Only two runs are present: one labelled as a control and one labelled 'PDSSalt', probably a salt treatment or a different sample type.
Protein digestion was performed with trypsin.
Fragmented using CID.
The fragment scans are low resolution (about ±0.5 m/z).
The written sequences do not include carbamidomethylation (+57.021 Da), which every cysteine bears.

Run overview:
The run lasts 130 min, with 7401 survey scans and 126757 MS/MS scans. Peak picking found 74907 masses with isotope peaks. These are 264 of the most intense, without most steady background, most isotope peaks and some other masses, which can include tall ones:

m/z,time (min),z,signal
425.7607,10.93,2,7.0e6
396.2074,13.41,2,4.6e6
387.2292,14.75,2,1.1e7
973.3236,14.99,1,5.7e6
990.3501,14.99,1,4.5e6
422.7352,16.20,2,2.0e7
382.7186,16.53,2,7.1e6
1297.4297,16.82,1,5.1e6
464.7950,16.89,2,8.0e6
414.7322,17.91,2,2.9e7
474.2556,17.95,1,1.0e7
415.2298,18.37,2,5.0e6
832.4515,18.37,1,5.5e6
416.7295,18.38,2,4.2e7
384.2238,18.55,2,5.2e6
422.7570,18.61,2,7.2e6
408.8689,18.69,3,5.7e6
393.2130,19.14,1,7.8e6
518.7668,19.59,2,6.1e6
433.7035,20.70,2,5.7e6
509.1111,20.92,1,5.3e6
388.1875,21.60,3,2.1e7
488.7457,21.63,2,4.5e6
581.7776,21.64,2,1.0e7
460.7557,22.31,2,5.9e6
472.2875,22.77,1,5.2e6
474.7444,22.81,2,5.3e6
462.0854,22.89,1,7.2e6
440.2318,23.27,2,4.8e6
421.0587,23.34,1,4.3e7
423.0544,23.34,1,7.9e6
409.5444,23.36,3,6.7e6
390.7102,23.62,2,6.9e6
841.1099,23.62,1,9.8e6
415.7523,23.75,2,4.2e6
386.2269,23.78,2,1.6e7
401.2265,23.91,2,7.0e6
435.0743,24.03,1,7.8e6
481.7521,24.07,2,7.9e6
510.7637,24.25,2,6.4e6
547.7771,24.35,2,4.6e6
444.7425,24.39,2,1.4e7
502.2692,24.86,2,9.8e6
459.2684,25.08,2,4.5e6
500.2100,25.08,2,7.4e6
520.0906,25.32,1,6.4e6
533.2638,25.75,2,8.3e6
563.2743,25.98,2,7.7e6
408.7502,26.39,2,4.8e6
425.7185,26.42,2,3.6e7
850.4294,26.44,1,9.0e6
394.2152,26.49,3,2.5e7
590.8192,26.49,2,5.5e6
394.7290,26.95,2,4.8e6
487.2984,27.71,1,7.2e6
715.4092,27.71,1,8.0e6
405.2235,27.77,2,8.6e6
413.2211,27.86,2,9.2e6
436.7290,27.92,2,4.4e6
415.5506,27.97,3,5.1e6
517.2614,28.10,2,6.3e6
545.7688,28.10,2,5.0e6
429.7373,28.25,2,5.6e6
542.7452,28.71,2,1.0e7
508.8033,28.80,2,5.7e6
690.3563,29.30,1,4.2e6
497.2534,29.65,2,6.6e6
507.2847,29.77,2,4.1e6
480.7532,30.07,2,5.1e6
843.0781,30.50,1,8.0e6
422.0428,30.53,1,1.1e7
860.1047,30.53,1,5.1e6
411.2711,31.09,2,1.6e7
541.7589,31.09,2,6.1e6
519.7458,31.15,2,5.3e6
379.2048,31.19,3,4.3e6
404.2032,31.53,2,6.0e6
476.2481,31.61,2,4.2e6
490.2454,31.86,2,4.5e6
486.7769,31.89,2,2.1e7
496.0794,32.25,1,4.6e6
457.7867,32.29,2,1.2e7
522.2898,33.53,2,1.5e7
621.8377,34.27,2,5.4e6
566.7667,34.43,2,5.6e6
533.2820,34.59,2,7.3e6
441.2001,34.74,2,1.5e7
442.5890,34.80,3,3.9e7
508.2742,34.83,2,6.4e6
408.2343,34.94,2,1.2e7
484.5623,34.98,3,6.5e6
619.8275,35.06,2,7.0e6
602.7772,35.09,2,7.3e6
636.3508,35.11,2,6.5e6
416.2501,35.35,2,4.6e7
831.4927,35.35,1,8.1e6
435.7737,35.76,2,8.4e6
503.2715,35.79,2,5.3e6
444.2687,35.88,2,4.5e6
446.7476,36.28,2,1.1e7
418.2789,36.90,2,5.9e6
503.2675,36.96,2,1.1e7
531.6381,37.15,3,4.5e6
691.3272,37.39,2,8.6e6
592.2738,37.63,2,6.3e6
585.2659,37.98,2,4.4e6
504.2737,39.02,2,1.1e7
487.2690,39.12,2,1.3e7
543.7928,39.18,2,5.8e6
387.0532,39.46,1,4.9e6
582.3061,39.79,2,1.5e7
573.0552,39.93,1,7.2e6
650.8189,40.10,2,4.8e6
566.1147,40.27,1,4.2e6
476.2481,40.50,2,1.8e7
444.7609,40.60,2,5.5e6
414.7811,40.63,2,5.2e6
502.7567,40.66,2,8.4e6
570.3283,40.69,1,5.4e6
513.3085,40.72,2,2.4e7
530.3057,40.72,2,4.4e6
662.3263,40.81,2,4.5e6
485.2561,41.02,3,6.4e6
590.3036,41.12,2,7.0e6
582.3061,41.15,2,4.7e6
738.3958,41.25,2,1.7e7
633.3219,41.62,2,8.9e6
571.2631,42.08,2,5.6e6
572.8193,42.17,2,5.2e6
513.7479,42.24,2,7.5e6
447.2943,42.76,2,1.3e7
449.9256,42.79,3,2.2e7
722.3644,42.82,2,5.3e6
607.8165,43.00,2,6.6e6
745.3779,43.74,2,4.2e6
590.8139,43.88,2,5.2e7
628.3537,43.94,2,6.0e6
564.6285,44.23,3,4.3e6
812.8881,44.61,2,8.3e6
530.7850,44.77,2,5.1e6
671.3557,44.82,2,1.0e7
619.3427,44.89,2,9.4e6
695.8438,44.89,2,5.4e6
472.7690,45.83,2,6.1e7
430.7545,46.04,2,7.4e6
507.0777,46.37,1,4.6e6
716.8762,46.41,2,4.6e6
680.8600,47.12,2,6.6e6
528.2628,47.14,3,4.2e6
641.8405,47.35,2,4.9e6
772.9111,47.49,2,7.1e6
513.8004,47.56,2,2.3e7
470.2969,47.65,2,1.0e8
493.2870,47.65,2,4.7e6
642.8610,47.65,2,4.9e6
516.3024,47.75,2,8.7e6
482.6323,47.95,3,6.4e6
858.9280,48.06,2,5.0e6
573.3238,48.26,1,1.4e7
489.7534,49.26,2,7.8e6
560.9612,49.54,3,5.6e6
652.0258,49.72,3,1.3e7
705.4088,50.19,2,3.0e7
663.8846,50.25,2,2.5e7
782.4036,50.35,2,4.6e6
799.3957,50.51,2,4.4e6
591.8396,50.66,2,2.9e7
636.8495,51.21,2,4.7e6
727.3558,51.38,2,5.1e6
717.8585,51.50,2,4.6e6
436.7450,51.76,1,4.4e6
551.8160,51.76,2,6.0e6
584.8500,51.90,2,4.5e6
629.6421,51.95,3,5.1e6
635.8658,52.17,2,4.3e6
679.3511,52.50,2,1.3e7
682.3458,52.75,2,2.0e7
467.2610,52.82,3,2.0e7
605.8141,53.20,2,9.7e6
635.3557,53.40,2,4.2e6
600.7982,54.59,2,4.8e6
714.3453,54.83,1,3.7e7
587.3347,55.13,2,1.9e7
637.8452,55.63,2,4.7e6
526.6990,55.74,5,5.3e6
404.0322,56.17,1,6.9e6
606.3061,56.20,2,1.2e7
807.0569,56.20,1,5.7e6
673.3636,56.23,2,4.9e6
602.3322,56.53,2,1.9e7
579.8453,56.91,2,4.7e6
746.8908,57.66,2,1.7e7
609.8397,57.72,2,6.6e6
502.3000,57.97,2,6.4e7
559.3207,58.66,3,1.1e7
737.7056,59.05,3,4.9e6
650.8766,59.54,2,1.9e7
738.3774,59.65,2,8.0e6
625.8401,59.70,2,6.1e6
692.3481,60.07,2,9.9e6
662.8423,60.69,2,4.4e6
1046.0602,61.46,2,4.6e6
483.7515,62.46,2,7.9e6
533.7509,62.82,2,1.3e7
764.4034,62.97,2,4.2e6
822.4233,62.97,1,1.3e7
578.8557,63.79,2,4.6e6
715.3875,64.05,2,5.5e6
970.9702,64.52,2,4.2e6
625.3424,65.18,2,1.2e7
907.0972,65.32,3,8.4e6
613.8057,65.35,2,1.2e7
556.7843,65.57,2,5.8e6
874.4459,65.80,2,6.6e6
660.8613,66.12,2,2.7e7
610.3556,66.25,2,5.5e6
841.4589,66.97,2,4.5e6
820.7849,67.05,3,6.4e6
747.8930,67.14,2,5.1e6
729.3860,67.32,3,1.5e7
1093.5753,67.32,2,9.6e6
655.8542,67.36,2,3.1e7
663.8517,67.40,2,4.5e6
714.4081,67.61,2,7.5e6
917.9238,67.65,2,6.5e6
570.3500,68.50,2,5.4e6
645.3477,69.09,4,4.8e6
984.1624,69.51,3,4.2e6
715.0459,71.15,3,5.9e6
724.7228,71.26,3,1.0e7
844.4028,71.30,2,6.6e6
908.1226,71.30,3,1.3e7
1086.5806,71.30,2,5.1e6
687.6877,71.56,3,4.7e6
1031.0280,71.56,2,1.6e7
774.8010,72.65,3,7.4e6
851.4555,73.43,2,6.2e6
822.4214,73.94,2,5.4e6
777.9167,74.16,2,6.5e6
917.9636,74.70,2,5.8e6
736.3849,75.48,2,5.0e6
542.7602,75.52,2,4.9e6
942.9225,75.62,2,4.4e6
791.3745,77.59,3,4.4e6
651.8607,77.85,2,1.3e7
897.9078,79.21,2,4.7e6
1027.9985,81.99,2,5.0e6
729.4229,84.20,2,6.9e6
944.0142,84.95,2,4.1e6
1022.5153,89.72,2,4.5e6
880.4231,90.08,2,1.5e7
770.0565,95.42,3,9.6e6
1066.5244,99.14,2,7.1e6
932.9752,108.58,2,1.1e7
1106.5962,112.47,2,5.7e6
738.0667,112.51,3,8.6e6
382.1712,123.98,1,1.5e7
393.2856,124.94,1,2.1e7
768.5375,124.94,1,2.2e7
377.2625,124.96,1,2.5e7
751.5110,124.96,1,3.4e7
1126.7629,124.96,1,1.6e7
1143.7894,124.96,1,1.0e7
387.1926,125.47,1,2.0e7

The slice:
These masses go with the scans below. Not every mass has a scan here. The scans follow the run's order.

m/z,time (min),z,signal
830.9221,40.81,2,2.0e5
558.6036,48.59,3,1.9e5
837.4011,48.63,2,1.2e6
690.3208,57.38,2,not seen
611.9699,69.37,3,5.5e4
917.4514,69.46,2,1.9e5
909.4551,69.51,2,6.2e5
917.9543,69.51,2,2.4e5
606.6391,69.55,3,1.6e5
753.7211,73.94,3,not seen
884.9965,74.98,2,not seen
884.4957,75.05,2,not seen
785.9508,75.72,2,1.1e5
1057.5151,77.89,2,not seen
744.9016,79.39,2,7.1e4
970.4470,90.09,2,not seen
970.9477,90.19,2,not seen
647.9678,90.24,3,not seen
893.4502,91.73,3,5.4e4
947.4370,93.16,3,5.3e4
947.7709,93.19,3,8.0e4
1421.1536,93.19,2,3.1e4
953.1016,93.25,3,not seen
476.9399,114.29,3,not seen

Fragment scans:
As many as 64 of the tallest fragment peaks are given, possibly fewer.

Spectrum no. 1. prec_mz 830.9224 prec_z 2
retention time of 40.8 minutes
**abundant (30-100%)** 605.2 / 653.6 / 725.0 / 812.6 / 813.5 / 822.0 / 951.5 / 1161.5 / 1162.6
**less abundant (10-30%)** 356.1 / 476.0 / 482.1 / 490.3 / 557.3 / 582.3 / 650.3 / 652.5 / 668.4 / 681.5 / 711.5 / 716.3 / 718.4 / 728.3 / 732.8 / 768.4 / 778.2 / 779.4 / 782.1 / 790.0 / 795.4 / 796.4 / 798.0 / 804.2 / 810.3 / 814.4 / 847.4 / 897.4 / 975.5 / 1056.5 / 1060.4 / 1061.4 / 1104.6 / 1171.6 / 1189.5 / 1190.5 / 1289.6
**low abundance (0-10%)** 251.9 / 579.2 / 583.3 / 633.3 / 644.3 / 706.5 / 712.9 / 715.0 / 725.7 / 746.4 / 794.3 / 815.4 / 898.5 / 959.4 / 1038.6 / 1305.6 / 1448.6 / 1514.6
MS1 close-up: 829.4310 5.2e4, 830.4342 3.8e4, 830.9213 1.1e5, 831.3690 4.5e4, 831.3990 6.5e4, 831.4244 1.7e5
Fragment ions:
y4	490.3
y5	605.2
y6	718.4
y7	847.4
y8	975.5
y9	1104.6
y10	1161.5
y12^2	681.5
y13	1448.6
y13^2	725.0
b6	557.3
b10	1056.5
b11	1171.6
b14	1514.6
b7-18	668.4
b10-18	1038.6
parent-18^2	822.0
y10 iso1	1162.6
Peptide matches:
  LVSSIGEQEIDSQQK (0.99)

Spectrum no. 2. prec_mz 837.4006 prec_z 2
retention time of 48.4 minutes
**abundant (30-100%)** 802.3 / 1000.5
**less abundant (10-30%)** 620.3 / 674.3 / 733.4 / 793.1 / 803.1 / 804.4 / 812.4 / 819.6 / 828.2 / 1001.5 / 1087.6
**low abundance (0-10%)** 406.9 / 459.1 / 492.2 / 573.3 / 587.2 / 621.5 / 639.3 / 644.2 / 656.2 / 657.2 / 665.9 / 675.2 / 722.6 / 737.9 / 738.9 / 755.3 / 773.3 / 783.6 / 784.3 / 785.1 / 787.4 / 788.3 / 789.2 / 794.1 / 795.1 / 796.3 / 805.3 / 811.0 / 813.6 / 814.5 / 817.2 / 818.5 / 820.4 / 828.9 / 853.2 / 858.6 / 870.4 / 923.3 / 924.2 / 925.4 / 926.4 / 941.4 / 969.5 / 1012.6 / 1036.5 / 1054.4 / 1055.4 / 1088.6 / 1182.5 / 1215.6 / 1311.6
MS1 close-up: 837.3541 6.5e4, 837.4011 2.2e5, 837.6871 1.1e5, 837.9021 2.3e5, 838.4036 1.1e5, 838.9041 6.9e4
Fragment ions:
y4	492.2
y5	620.3
y6	733.4
y7	804.4
y9	1000.5
y10	1087.6
y11	1215.6
b4	459.1
b5	587.2
b6	674.3
b8	870.4
b9	941.4
b10	1054.4
b11	1182.5
b12	1311.6
y7-17	787.4
b6-18	656.2
b8-17	853.2
b9-18	923.3
b10-18	1036.5
parent-18^2	828.2
b6 iso1	675.2
y7 iso1	805.3
y9 iso1	1001.5
b10 iso1	1055.4
y10 iso1	1088.6
Peptide matches:
  DDLDQSPVALQESTR (0.99)

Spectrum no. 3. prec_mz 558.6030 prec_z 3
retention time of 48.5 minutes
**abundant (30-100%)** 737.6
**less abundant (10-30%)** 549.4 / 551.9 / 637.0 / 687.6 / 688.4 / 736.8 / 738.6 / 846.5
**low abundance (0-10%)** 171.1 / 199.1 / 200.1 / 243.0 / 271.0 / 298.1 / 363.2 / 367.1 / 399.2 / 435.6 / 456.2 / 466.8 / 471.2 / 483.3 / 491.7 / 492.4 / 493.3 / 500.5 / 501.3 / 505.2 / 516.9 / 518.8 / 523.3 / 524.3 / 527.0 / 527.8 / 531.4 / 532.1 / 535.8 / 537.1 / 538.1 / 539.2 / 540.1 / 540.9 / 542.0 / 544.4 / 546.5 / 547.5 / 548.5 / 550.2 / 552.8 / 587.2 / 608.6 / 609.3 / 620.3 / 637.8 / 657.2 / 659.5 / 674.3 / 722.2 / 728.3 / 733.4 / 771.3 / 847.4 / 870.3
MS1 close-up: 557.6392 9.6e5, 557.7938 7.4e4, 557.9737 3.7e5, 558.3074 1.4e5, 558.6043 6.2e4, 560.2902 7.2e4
The same neutral mass as scan 2, at another charge and at about the same time. The peaks in common include scan 2's b5, b8, y5 and y6.
Fragment ions:
y3	363.2
y5	620.3
y6	733.4
y10^2	544.4
y11^2	608.6
b5	587.2
b7	771.3
b8	870.3
Peptide matches:
  DDLDQSPVALQESTR (0.90)

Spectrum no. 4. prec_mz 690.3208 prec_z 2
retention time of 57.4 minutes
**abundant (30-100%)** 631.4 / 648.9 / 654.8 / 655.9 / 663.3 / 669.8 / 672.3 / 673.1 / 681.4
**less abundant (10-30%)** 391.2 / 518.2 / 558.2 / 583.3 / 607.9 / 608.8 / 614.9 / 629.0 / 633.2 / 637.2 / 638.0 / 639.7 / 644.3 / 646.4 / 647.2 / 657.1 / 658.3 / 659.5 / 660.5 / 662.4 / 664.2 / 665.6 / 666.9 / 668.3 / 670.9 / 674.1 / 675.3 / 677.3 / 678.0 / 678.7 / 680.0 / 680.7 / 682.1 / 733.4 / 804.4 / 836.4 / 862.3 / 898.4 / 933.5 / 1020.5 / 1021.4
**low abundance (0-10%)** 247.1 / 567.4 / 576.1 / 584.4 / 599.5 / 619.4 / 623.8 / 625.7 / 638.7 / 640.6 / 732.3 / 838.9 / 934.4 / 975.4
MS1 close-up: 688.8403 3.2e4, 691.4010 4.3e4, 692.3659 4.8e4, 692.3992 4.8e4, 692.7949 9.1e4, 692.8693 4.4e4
Fragment ions:
y4	518.2
y5	646.4
y6	733.4
y7	804.4
y8	933.5
y9	1020.5
y10^2	567.4
b2	247.1
b5	576.1
b8	862.3
b9	975.4
b5-18	558.2
parent-18^2	681.4
y8 iso1	934.4
y9 iso1	1021.4
Peptide matches:
  DMLSEASQLEEK (0.99)

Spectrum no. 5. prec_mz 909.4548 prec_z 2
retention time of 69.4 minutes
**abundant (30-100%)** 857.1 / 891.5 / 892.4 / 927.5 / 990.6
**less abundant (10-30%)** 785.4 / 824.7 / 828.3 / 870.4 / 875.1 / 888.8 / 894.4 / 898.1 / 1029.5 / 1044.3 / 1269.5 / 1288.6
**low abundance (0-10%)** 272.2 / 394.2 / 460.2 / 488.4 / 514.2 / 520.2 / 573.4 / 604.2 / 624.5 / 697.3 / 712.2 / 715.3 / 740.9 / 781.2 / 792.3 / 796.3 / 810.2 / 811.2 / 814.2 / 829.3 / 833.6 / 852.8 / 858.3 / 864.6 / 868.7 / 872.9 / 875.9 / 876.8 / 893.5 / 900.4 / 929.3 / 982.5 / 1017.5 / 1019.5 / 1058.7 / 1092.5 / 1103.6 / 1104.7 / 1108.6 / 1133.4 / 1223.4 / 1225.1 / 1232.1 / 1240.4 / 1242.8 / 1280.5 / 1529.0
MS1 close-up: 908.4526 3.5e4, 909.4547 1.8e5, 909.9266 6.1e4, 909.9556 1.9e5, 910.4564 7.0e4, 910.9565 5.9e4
Fragment ions:
y2	272.2
y7	891.5
y8	990.6
y9	1103.6
y11	1288.6
b7	715.3
b8	828.3
b9	927.5
b12	1269.5
b7-18	697.3
parent-18^2	900.4
b8 iso1	829.3
y7 iso1	892.4
y9 iso1	1104.7
Peptide matches:
  LMGDLGQIVPMNYNPR (0.99)

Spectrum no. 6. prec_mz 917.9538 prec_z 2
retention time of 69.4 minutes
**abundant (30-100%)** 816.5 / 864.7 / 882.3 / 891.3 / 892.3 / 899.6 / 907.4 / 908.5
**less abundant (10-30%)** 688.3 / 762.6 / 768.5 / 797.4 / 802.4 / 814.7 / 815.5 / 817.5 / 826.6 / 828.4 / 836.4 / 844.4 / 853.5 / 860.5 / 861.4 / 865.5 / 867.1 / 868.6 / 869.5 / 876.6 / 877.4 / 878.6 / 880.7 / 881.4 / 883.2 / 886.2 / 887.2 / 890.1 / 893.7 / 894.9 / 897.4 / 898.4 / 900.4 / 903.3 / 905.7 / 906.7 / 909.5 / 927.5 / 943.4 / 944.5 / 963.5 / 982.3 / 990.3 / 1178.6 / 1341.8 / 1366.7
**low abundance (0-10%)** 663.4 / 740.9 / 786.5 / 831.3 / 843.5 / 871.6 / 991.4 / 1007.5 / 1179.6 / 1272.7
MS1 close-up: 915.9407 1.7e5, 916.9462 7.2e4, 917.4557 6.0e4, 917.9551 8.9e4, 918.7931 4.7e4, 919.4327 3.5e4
Fragment ions: none made
Peptide matches: unidentified

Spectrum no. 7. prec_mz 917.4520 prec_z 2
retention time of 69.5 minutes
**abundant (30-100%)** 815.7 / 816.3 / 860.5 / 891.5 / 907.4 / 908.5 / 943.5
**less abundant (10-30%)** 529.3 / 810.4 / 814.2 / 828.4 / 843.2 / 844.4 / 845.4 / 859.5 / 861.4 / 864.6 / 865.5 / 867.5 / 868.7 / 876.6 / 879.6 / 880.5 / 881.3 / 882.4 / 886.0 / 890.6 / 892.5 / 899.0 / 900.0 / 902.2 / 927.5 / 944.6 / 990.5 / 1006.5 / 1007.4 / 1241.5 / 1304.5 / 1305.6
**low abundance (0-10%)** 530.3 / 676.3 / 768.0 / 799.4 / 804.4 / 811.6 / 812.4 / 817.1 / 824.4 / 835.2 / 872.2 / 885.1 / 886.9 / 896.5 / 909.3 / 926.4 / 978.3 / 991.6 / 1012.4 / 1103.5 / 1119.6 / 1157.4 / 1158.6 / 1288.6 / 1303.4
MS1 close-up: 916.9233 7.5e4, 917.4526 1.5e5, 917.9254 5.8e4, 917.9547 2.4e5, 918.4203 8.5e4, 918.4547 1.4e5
Compared with scan 5, the neutral mass is about 15.99 Da heavier. Shared peaks include that scan's b8 and b9. Moved by the same mass: that scan's y7 to 907.4, y8 to 1006.5, y9 to 1119.6, y11 to 1304.5.
Fragment ions:
y6	810.4
y7	907.4
y8	1006.5
y9	1119.6
y11	1304.5
b8	828.4
b9	927.5
y8 iso1	1007.4
y11 iso1	1305.6
Peptide matches:
  LMGDLGQIVPM[Oxidation]NYNPR (0.90)

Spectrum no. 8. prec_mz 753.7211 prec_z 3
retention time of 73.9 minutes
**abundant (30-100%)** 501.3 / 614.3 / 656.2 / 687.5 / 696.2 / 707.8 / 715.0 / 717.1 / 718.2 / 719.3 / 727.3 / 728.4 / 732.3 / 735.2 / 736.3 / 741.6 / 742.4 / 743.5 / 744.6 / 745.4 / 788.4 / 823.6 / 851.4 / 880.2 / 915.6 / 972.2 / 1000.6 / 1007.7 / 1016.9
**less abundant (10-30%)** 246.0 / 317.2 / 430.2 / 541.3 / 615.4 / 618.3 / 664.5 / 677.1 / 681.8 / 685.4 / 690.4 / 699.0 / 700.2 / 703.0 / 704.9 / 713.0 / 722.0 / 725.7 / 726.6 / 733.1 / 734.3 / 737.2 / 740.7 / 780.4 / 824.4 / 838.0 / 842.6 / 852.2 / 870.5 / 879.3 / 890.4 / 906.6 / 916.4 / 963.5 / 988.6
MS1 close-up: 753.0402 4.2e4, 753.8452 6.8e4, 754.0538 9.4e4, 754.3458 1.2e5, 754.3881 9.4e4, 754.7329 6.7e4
Fragment ions:
y2	246.0
y3	317.2
y4	430.2
y5	501.3
y6	614.3
y8	842.6
y16^2	838.0
y19^2	988.6
b10	1000.6
b16^2	823.6
b17^2	880.2
b18^2	915.6
b19^2	972.2
b20^2	1007.7
b11-18^2	541.3
b18-18^2	906.6
y7 or b7-18	727.3
y6 iso1	615.4
Peptide matches:
  VALETACPGTVSCADILALAAR (0.99)

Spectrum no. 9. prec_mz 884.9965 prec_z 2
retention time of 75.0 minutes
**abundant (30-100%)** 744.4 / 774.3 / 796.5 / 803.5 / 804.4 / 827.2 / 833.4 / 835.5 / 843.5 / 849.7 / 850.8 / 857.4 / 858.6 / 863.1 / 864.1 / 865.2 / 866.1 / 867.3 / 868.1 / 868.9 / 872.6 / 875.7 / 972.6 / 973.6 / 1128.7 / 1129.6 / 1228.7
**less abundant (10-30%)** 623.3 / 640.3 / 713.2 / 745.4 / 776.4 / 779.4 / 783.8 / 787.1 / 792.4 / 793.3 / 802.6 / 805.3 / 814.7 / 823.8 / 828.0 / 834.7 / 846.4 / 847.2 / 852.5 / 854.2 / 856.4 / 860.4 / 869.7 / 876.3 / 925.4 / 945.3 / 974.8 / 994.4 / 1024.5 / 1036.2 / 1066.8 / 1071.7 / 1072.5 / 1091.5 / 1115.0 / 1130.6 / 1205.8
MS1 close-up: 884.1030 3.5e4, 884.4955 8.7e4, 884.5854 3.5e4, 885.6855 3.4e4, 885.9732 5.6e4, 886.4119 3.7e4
Fragment ions:
y7	744.4
y8	843.5
y9	972.6
y10	1071.7
y11	1128.7
b6	640.3
b8	796.5
b10	1024.5
b6-17	623.3
b8-17	779.4
parent-18^2	875.7
y7 iso1	745.4
y10 iso1	1072.5
y11 iso1	1129.6
Peptide matches:
  LNLEAVGVEVDQIGAIK via the M+1 peak (0.90)

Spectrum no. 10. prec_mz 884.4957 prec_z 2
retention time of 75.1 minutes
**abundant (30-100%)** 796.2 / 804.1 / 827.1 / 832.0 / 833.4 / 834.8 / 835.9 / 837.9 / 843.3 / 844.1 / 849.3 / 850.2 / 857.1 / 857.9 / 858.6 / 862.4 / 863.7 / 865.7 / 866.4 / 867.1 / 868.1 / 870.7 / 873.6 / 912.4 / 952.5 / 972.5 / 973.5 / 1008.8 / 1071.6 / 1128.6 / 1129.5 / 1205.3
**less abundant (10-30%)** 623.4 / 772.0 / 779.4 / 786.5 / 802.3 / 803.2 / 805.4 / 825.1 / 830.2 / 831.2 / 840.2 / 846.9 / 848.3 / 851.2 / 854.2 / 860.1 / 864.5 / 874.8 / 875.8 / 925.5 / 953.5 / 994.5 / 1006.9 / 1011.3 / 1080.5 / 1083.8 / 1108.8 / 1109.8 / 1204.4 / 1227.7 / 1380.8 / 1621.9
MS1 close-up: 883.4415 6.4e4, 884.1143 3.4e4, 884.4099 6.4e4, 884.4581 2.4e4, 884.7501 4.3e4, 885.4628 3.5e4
Fragment ions:
y8	843.3
y9	972.5
y10	1071.6
y11	1128.6
y12	1227.7
b9	925.5
b13	1380.8
b16	1621.9
b6-17	623.4
b8-17	779.4
y9 iso1	973.5
y11 iso1	1129.5
Peptide matches:
  LNLEAVGVEVDQIGAIK (0.90)

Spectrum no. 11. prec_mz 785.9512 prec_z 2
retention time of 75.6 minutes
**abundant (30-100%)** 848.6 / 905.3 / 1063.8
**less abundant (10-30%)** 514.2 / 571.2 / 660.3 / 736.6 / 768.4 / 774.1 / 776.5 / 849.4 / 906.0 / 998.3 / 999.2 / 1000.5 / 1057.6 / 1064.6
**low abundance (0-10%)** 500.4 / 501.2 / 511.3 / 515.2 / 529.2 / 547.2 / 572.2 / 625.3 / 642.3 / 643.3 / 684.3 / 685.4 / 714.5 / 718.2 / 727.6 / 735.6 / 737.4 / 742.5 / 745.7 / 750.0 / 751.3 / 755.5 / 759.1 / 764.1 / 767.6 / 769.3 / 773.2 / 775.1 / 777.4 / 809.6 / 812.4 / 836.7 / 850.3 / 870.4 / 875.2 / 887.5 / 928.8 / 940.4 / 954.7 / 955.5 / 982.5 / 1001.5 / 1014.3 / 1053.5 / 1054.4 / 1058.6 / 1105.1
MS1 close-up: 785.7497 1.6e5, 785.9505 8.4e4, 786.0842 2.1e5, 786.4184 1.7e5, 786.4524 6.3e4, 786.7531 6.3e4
Fragment ions:
y4	514.2
y5	571.2
y6	684.3
y7	812.4
y8	940.4
y9	1053.5
b8	887.5
b9	1000.5
b10	1057.6
b8-17	870.4
b9-18	982.5
y4 iso1	515.2
y5 iso1	572.2
b9 iso1	1001.5
y9 iso1	1054.4
b10 iso1	1058.6
Peptide matches:
  SFALVIQQLGPELR (0.99)

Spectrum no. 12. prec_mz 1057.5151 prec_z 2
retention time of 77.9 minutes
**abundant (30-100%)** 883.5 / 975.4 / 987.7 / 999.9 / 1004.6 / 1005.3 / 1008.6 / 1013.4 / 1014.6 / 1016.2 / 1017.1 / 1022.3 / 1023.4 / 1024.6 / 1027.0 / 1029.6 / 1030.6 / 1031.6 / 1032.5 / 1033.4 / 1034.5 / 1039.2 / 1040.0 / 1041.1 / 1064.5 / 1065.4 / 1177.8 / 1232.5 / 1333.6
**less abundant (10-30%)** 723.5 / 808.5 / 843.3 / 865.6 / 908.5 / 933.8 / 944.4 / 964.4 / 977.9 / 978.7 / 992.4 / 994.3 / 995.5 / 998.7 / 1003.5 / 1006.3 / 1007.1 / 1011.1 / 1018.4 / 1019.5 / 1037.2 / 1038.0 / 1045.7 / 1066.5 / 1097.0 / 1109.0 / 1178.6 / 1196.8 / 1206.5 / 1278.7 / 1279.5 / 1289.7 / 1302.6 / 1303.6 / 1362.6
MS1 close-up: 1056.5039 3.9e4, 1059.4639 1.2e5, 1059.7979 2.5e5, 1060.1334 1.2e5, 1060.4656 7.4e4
Fragment ions:
y7	723.5
y10	1064.5
y12	1278.7
y18^2	1013.4
a8	908.5
y10 iso1	1065.4
y12 iso1	1279.5
Peptide matches:
  SFATLEWTIPEDAASGVYR via the M+1 peak (0.60)

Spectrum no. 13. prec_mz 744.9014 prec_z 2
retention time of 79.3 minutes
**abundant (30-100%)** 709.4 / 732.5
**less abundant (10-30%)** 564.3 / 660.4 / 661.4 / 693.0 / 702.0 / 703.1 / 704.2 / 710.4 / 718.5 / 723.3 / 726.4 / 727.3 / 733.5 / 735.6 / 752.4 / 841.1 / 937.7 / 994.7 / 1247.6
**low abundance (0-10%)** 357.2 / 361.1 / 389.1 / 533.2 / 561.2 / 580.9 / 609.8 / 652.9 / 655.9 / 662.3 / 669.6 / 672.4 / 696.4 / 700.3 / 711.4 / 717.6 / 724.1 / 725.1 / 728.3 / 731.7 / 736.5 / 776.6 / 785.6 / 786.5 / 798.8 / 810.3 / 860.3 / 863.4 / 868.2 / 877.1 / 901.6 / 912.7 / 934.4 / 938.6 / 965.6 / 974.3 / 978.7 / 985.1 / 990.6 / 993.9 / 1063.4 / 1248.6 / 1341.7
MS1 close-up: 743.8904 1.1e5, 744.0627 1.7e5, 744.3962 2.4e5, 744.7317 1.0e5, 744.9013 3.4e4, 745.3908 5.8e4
Fragment ions:
y3	361.1
y5	561.2
y8	934.4
y9	1063.4
y11	1247.6
y6-18	672.4
y11 iso1	1248.6
Peptide matches:
  LQALEMLESLDVK (0.90)

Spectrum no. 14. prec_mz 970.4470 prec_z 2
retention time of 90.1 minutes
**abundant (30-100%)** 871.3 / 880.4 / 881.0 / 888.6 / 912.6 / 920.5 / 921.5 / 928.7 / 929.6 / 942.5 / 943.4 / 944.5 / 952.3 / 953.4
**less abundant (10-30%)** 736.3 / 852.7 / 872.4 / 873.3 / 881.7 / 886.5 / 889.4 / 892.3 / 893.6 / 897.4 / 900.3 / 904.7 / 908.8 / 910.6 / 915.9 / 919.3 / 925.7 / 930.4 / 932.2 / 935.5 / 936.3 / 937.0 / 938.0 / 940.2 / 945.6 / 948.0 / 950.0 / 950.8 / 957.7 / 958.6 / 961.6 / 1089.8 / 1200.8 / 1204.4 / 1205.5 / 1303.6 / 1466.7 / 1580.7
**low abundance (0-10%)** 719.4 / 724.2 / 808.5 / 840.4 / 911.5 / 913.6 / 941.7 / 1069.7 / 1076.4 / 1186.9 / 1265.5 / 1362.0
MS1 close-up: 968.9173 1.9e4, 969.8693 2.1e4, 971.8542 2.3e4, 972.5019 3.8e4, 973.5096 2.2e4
Fragment ions:
y6	724.2
y7	871.3
y8	942.5
y10	1204.4
y11	1303.6
y12	1466.7
y13	1580.7
y14^2	840.4
b6	736.3
b9	1069.7
b6-17	719.4
parent-18^2	961.6
y10 iso1	1205.5
Peptide matches:
  FLVNYVDFAFDDFGDR (0.99)

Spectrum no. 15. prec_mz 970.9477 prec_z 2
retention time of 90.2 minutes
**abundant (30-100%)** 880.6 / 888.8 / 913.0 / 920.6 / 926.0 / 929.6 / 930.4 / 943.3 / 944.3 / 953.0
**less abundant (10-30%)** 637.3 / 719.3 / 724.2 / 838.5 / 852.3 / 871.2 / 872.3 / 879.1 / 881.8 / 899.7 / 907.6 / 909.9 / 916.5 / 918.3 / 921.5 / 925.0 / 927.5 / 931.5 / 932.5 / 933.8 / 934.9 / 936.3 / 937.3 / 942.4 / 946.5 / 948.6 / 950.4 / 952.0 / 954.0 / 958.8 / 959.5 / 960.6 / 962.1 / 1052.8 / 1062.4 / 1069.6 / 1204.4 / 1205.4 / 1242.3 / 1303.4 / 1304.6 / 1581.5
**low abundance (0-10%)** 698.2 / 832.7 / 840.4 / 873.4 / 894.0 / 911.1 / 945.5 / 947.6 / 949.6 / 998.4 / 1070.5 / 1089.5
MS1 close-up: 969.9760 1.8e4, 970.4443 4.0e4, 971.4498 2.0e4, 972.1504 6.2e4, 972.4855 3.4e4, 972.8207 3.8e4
Fragment ions:
y6	724.2
y7	871.2
y8	942.4
y9	1089.5
y10	1204.4
y11	1303.4
y14^2	840.4
b5	637.3
b8	998.4
b9	1069.6
b6-17	719.3
b9 iso1	1070.5
y10 iso1	1205.4
y11 iso1	1304.6
Peptide matches:
  FLVNYVDFAFDDFGDR via the M+1 peak (0.90)

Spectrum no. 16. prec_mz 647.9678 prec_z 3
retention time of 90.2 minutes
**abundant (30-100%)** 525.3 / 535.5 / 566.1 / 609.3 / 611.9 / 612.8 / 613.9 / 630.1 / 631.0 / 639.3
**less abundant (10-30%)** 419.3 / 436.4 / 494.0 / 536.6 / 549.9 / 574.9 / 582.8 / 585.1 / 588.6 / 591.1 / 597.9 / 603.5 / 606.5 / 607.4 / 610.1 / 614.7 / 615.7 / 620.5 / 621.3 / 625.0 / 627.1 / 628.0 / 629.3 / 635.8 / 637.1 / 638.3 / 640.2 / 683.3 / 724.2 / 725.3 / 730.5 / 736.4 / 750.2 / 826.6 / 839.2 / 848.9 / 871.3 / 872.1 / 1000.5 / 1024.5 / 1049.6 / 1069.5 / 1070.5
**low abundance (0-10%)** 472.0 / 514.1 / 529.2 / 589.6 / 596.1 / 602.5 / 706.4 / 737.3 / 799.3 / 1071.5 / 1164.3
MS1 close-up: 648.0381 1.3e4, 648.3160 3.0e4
Fragment ions:
y5	609.3
y6	724.2
y7	871.3
y7^2	436.4
y8^2	472.0
b6	736.4
b9	1069.5
b9^2	535.5
y5 iso1	610.1
Peptide matches:
  FLVNYVDFAFDDFGDR via the M+2 peak (0.85)

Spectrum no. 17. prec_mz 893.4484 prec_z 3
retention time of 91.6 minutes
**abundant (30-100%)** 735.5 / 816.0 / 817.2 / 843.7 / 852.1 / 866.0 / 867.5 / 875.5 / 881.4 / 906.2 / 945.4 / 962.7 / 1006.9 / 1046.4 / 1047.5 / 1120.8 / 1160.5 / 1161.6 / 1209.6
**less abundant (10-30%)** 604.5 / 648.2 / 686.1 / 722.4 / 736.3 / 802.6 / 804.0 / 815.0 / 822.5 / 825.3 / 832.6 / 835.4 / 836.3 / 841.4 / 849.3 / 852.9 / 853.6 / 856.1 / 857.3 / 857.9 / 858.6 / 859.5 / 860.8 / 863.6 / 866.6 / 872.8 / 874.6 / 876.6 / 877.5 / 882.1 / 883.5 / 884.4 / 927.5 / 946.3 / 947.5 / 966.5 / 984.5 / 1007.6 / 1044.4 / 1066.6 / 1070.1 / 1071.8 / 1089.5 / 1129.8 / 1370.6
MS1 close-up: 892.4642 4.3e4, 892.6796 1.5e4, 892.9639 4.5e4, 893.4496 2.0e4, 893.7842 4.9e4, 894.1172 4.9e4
Fragment ions:
y6	648.2
y9	945.4
y10	1046.4
b9	1089.5
b10	1160.5
b12	1370.6
b12^2	686.1
b13^2	735.5
b14^2	817.2
b15^2	867.5
b17^2	966.5
b19^2	1044.4
b21^2	1129.8
b15-18^2	858.6
b21-18^2	1120.8
y11 or b22^2	1209.6
y9 iso1	946.3
Peptide matches:
  VLIDNIEEYAPIVYTPTVGAVCQN (0.90)

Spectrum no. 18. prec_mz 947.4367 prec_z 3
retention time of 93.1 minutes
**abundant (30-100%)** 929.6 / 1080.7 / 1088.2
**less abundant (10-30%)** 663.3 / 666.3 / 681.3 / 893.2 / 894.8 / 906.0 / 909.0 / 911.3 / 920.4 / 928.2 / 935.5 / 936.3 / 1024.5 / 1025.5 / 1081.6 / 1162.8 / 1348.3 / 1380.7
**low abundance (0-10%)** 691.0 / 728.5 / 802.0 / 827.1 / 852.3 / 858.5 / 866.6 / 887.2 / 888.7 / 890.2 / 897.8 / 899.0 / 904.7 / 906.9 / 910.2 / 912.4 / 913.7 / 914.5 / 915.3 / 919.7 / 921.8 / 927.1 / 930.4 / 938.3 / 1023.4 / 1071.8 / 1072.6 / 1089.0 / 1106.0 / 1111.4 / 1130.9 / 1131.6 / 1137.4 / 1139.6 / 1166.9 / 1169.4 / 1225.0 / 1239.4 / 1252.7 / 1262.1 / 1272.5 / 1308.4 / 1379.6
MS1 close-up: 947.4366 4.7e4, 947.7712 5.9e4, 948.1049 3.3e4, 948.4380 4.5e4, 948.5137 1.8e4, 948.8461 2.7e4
Fragment ions:
y6	666.3
y9	1024.5
y11	1252.7
y12	1380.7
y12^2	691.0
y19^2	1080.7
y20^2	1130.9
b6	681.3
b10	1111.4
b15^2	852.3
b16^2	909.0
b19^2	1088.2
b6-18	663.3
b21-18^2	1225.0
y9 iso1	1025.5
Peptide matches:
  TYVDTTPGEFDSFQDIMNLYEGGIK (0.90)

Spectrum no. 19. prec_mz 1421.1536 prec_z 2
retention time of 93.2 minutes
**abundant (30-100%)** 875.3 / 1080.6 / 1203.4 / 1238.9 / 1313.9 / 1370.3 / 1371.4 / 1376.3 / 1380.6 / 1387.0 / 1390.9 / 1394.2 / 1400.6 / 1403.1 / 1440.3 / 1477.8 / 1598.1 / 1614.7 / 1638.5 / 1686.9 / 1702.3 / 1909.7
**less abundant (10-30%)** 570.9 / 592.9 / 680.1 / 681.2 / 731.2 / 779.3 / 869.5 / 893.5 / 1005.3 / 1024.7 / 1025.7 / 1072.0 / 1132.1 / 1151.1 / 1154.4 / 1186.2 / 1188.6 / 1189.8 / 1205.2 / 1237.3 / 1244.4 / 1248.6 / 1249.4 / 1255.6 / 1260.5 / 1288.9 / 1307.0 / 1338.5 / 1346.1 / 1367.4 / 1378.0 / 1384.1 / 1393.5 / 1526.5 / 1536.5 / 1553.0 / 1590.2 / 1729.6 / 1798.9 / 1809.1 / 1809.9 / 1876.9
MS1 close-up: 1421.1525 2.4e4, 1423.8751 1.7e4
Fragment ions:
y7	779.3
y8	893.5
y9	1024.7
y12	1380.6
y14	1614.7
y15	1729.6
y16	1876.9
y19^2	1080.6
y22^2	1238.9
y23^2	1288.9
y24^2	1370.3
b16-18	1798.9
y9 iso1	1025.7
Peptide matches:
  TYVDTTPGEFDSFQDIMNLYEGGIK via the M+1 peak (0.99)

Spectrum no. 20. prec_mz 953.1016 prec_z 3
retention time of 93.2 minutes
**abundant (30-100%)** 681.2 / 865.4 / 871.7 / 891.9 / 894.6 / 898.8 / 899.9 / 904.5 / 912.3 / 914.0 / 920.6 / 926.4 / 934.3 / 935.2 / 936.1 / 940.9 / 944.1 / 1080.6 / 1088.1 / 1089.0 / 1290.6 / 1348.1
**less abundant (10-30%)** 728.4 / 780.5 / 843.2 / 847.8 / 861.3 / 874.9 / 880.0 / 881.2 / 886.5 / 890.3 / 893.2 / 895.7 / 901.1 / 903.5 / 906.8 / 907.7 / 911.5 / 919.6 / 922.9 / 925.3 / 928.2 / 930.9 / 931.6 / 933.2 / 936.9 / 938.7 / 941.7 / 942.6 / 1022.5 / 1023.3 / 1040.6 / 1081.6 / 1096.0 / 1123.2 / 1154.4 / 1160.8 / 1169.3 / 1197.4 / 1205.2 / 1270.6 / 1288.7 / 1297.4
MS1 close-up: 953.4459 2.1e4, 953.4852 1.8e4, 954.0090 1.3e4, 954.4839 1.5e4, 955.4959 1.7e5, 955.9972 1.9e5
Fragment ions:
y9	1040.6
b6	681.2
b19^2	1096.0
b22^2	1270.6
y9-18	1022.5
Peptide matches:
  TYVDTTPGEFDSFQDIM[Oxidation]NLYEGGIK via the M+1 peak (0.50)

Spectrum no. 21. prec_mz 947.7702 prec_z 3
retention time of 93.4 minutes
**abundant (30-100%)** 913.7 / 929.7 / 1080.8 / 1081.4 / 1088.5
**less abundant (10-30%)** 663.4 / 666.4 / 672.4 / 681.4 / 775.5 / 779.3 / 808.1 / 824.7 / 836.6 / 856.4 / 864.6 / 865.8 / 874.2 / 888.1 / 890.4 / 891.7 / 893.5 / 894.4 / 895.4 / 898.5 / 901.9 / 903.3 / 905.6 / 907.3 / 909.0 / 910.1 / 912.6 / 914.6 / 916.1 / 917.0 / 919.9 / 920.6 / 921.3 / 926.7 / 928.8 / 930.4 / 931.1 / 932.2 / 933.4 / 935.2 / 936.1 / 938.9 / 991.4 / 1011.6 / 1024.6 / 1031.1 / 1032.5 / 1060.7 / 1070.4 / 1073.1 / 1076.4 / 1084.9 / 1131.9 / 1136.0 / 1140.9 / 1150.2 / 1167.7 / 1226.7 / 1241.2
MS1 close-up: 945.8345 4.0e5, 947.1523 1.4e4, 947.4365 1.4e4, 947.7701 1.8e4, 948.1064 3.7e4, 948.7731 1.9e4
Fragment ions:
y6	666.4
y7	779.3
y8	893.5
y9	1024.6
y14^2	808.1
y19^2	1080.8
b6	681.4
b11	1226.7
b16^2	909.0
b19^2	1088.5
b6-18	663.4
Peptide matches:
  TYVDTTPGEFDSFQDIMNLYEGGIK via the M+1 peak (0.90)

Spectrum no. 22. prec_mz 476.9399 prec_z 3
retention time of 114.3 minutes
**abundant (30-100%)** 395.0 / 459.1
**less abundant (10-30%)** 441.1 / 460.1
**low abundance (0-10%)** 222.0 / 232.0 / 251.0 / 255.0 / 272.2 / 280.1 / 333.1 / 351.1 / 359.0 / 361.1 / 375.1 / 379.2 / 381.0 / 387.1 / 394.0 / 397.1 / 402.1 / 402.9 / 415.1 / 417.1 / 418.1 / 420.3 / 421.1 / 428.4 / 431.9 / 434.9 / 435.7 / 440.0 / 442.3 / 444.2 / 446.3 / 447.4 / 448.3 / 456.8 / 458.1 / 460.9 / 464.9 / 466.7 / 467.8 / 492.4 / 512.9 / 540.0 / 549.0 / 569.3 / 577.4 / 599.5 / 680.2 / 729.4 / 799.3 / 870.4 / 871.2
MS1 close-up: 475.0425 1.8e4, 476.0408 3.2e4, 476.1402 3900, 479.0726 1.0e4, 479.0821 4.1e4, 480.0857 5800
Fragment ions:
y3	333.1
y4	446.3
y7^2	351.1
b4	387.1
b9^2	435.7
b10^2	492.4
b11^2	549.0
b12^2	599.5
Peptide matches:
  DSALDLLAALLTGR (0.90)

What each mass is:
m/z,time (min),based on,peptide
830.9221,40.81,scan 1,LVSSIGEQEIDSQQK
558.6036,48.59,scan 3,DDLDQSPVALQESTR
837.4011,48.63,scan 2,DDLDQSPVALQESTR
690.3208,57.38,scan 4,DMLSEASQLEEK
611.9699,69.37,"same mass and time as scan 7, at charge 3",LMGDLGQIVPM[Oxidation]NYNPR
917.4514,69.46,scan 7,LMGDLGQIVPM[Oxidation]NYNPR
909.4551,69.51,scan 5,LMGDLGQIVPMNYNPR
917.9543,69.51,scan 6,unassigned
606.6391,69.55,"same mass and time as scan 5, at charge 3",LMGDLGQIVPMNYNPR
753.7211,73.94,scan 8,VALETACPGTVSCADILALAAR
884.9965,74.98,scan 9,LNLEAVGVEVDQIGAIK via the M+1 peak
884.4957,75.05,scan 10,LNLEAVGVEVDQIGAIK
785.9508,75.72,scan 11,SFALVIQQLGPELR
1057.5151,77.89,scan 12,SFATLEWTIPEDAASGVYR via the M+1 peak (uncertain)
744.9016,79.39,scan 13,LQALEMLESLDVK
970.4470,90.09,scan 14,FLVNYVDFAFDDFGDR
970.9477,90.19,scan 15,FLVNYVDFAFDDFGDR via the M+1 peak
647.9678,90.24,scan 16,FLVNYVDFAFDDFGDR via the M+2 peak
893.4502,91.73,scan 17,VLIDNIEEYAPIVYTPTVGAVCQN
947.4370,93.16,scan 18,TYVDTTPGEFDSFQDIMNLYEGGIK
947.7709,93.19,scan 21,TYVDTTPGEFDSFQDIMNLYEGGIK via the M+1 peak
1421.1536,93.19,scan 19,TYVDTTPGEFDSFQDIMNLYEGGIK via the M+1 peak
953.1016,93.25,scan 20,TYVDTTPGEFDSFQDIM[Oxidation]NLYEGGIK via the M+1 peak (uncertain)
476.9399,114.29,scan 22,DSALDLLAALLTGR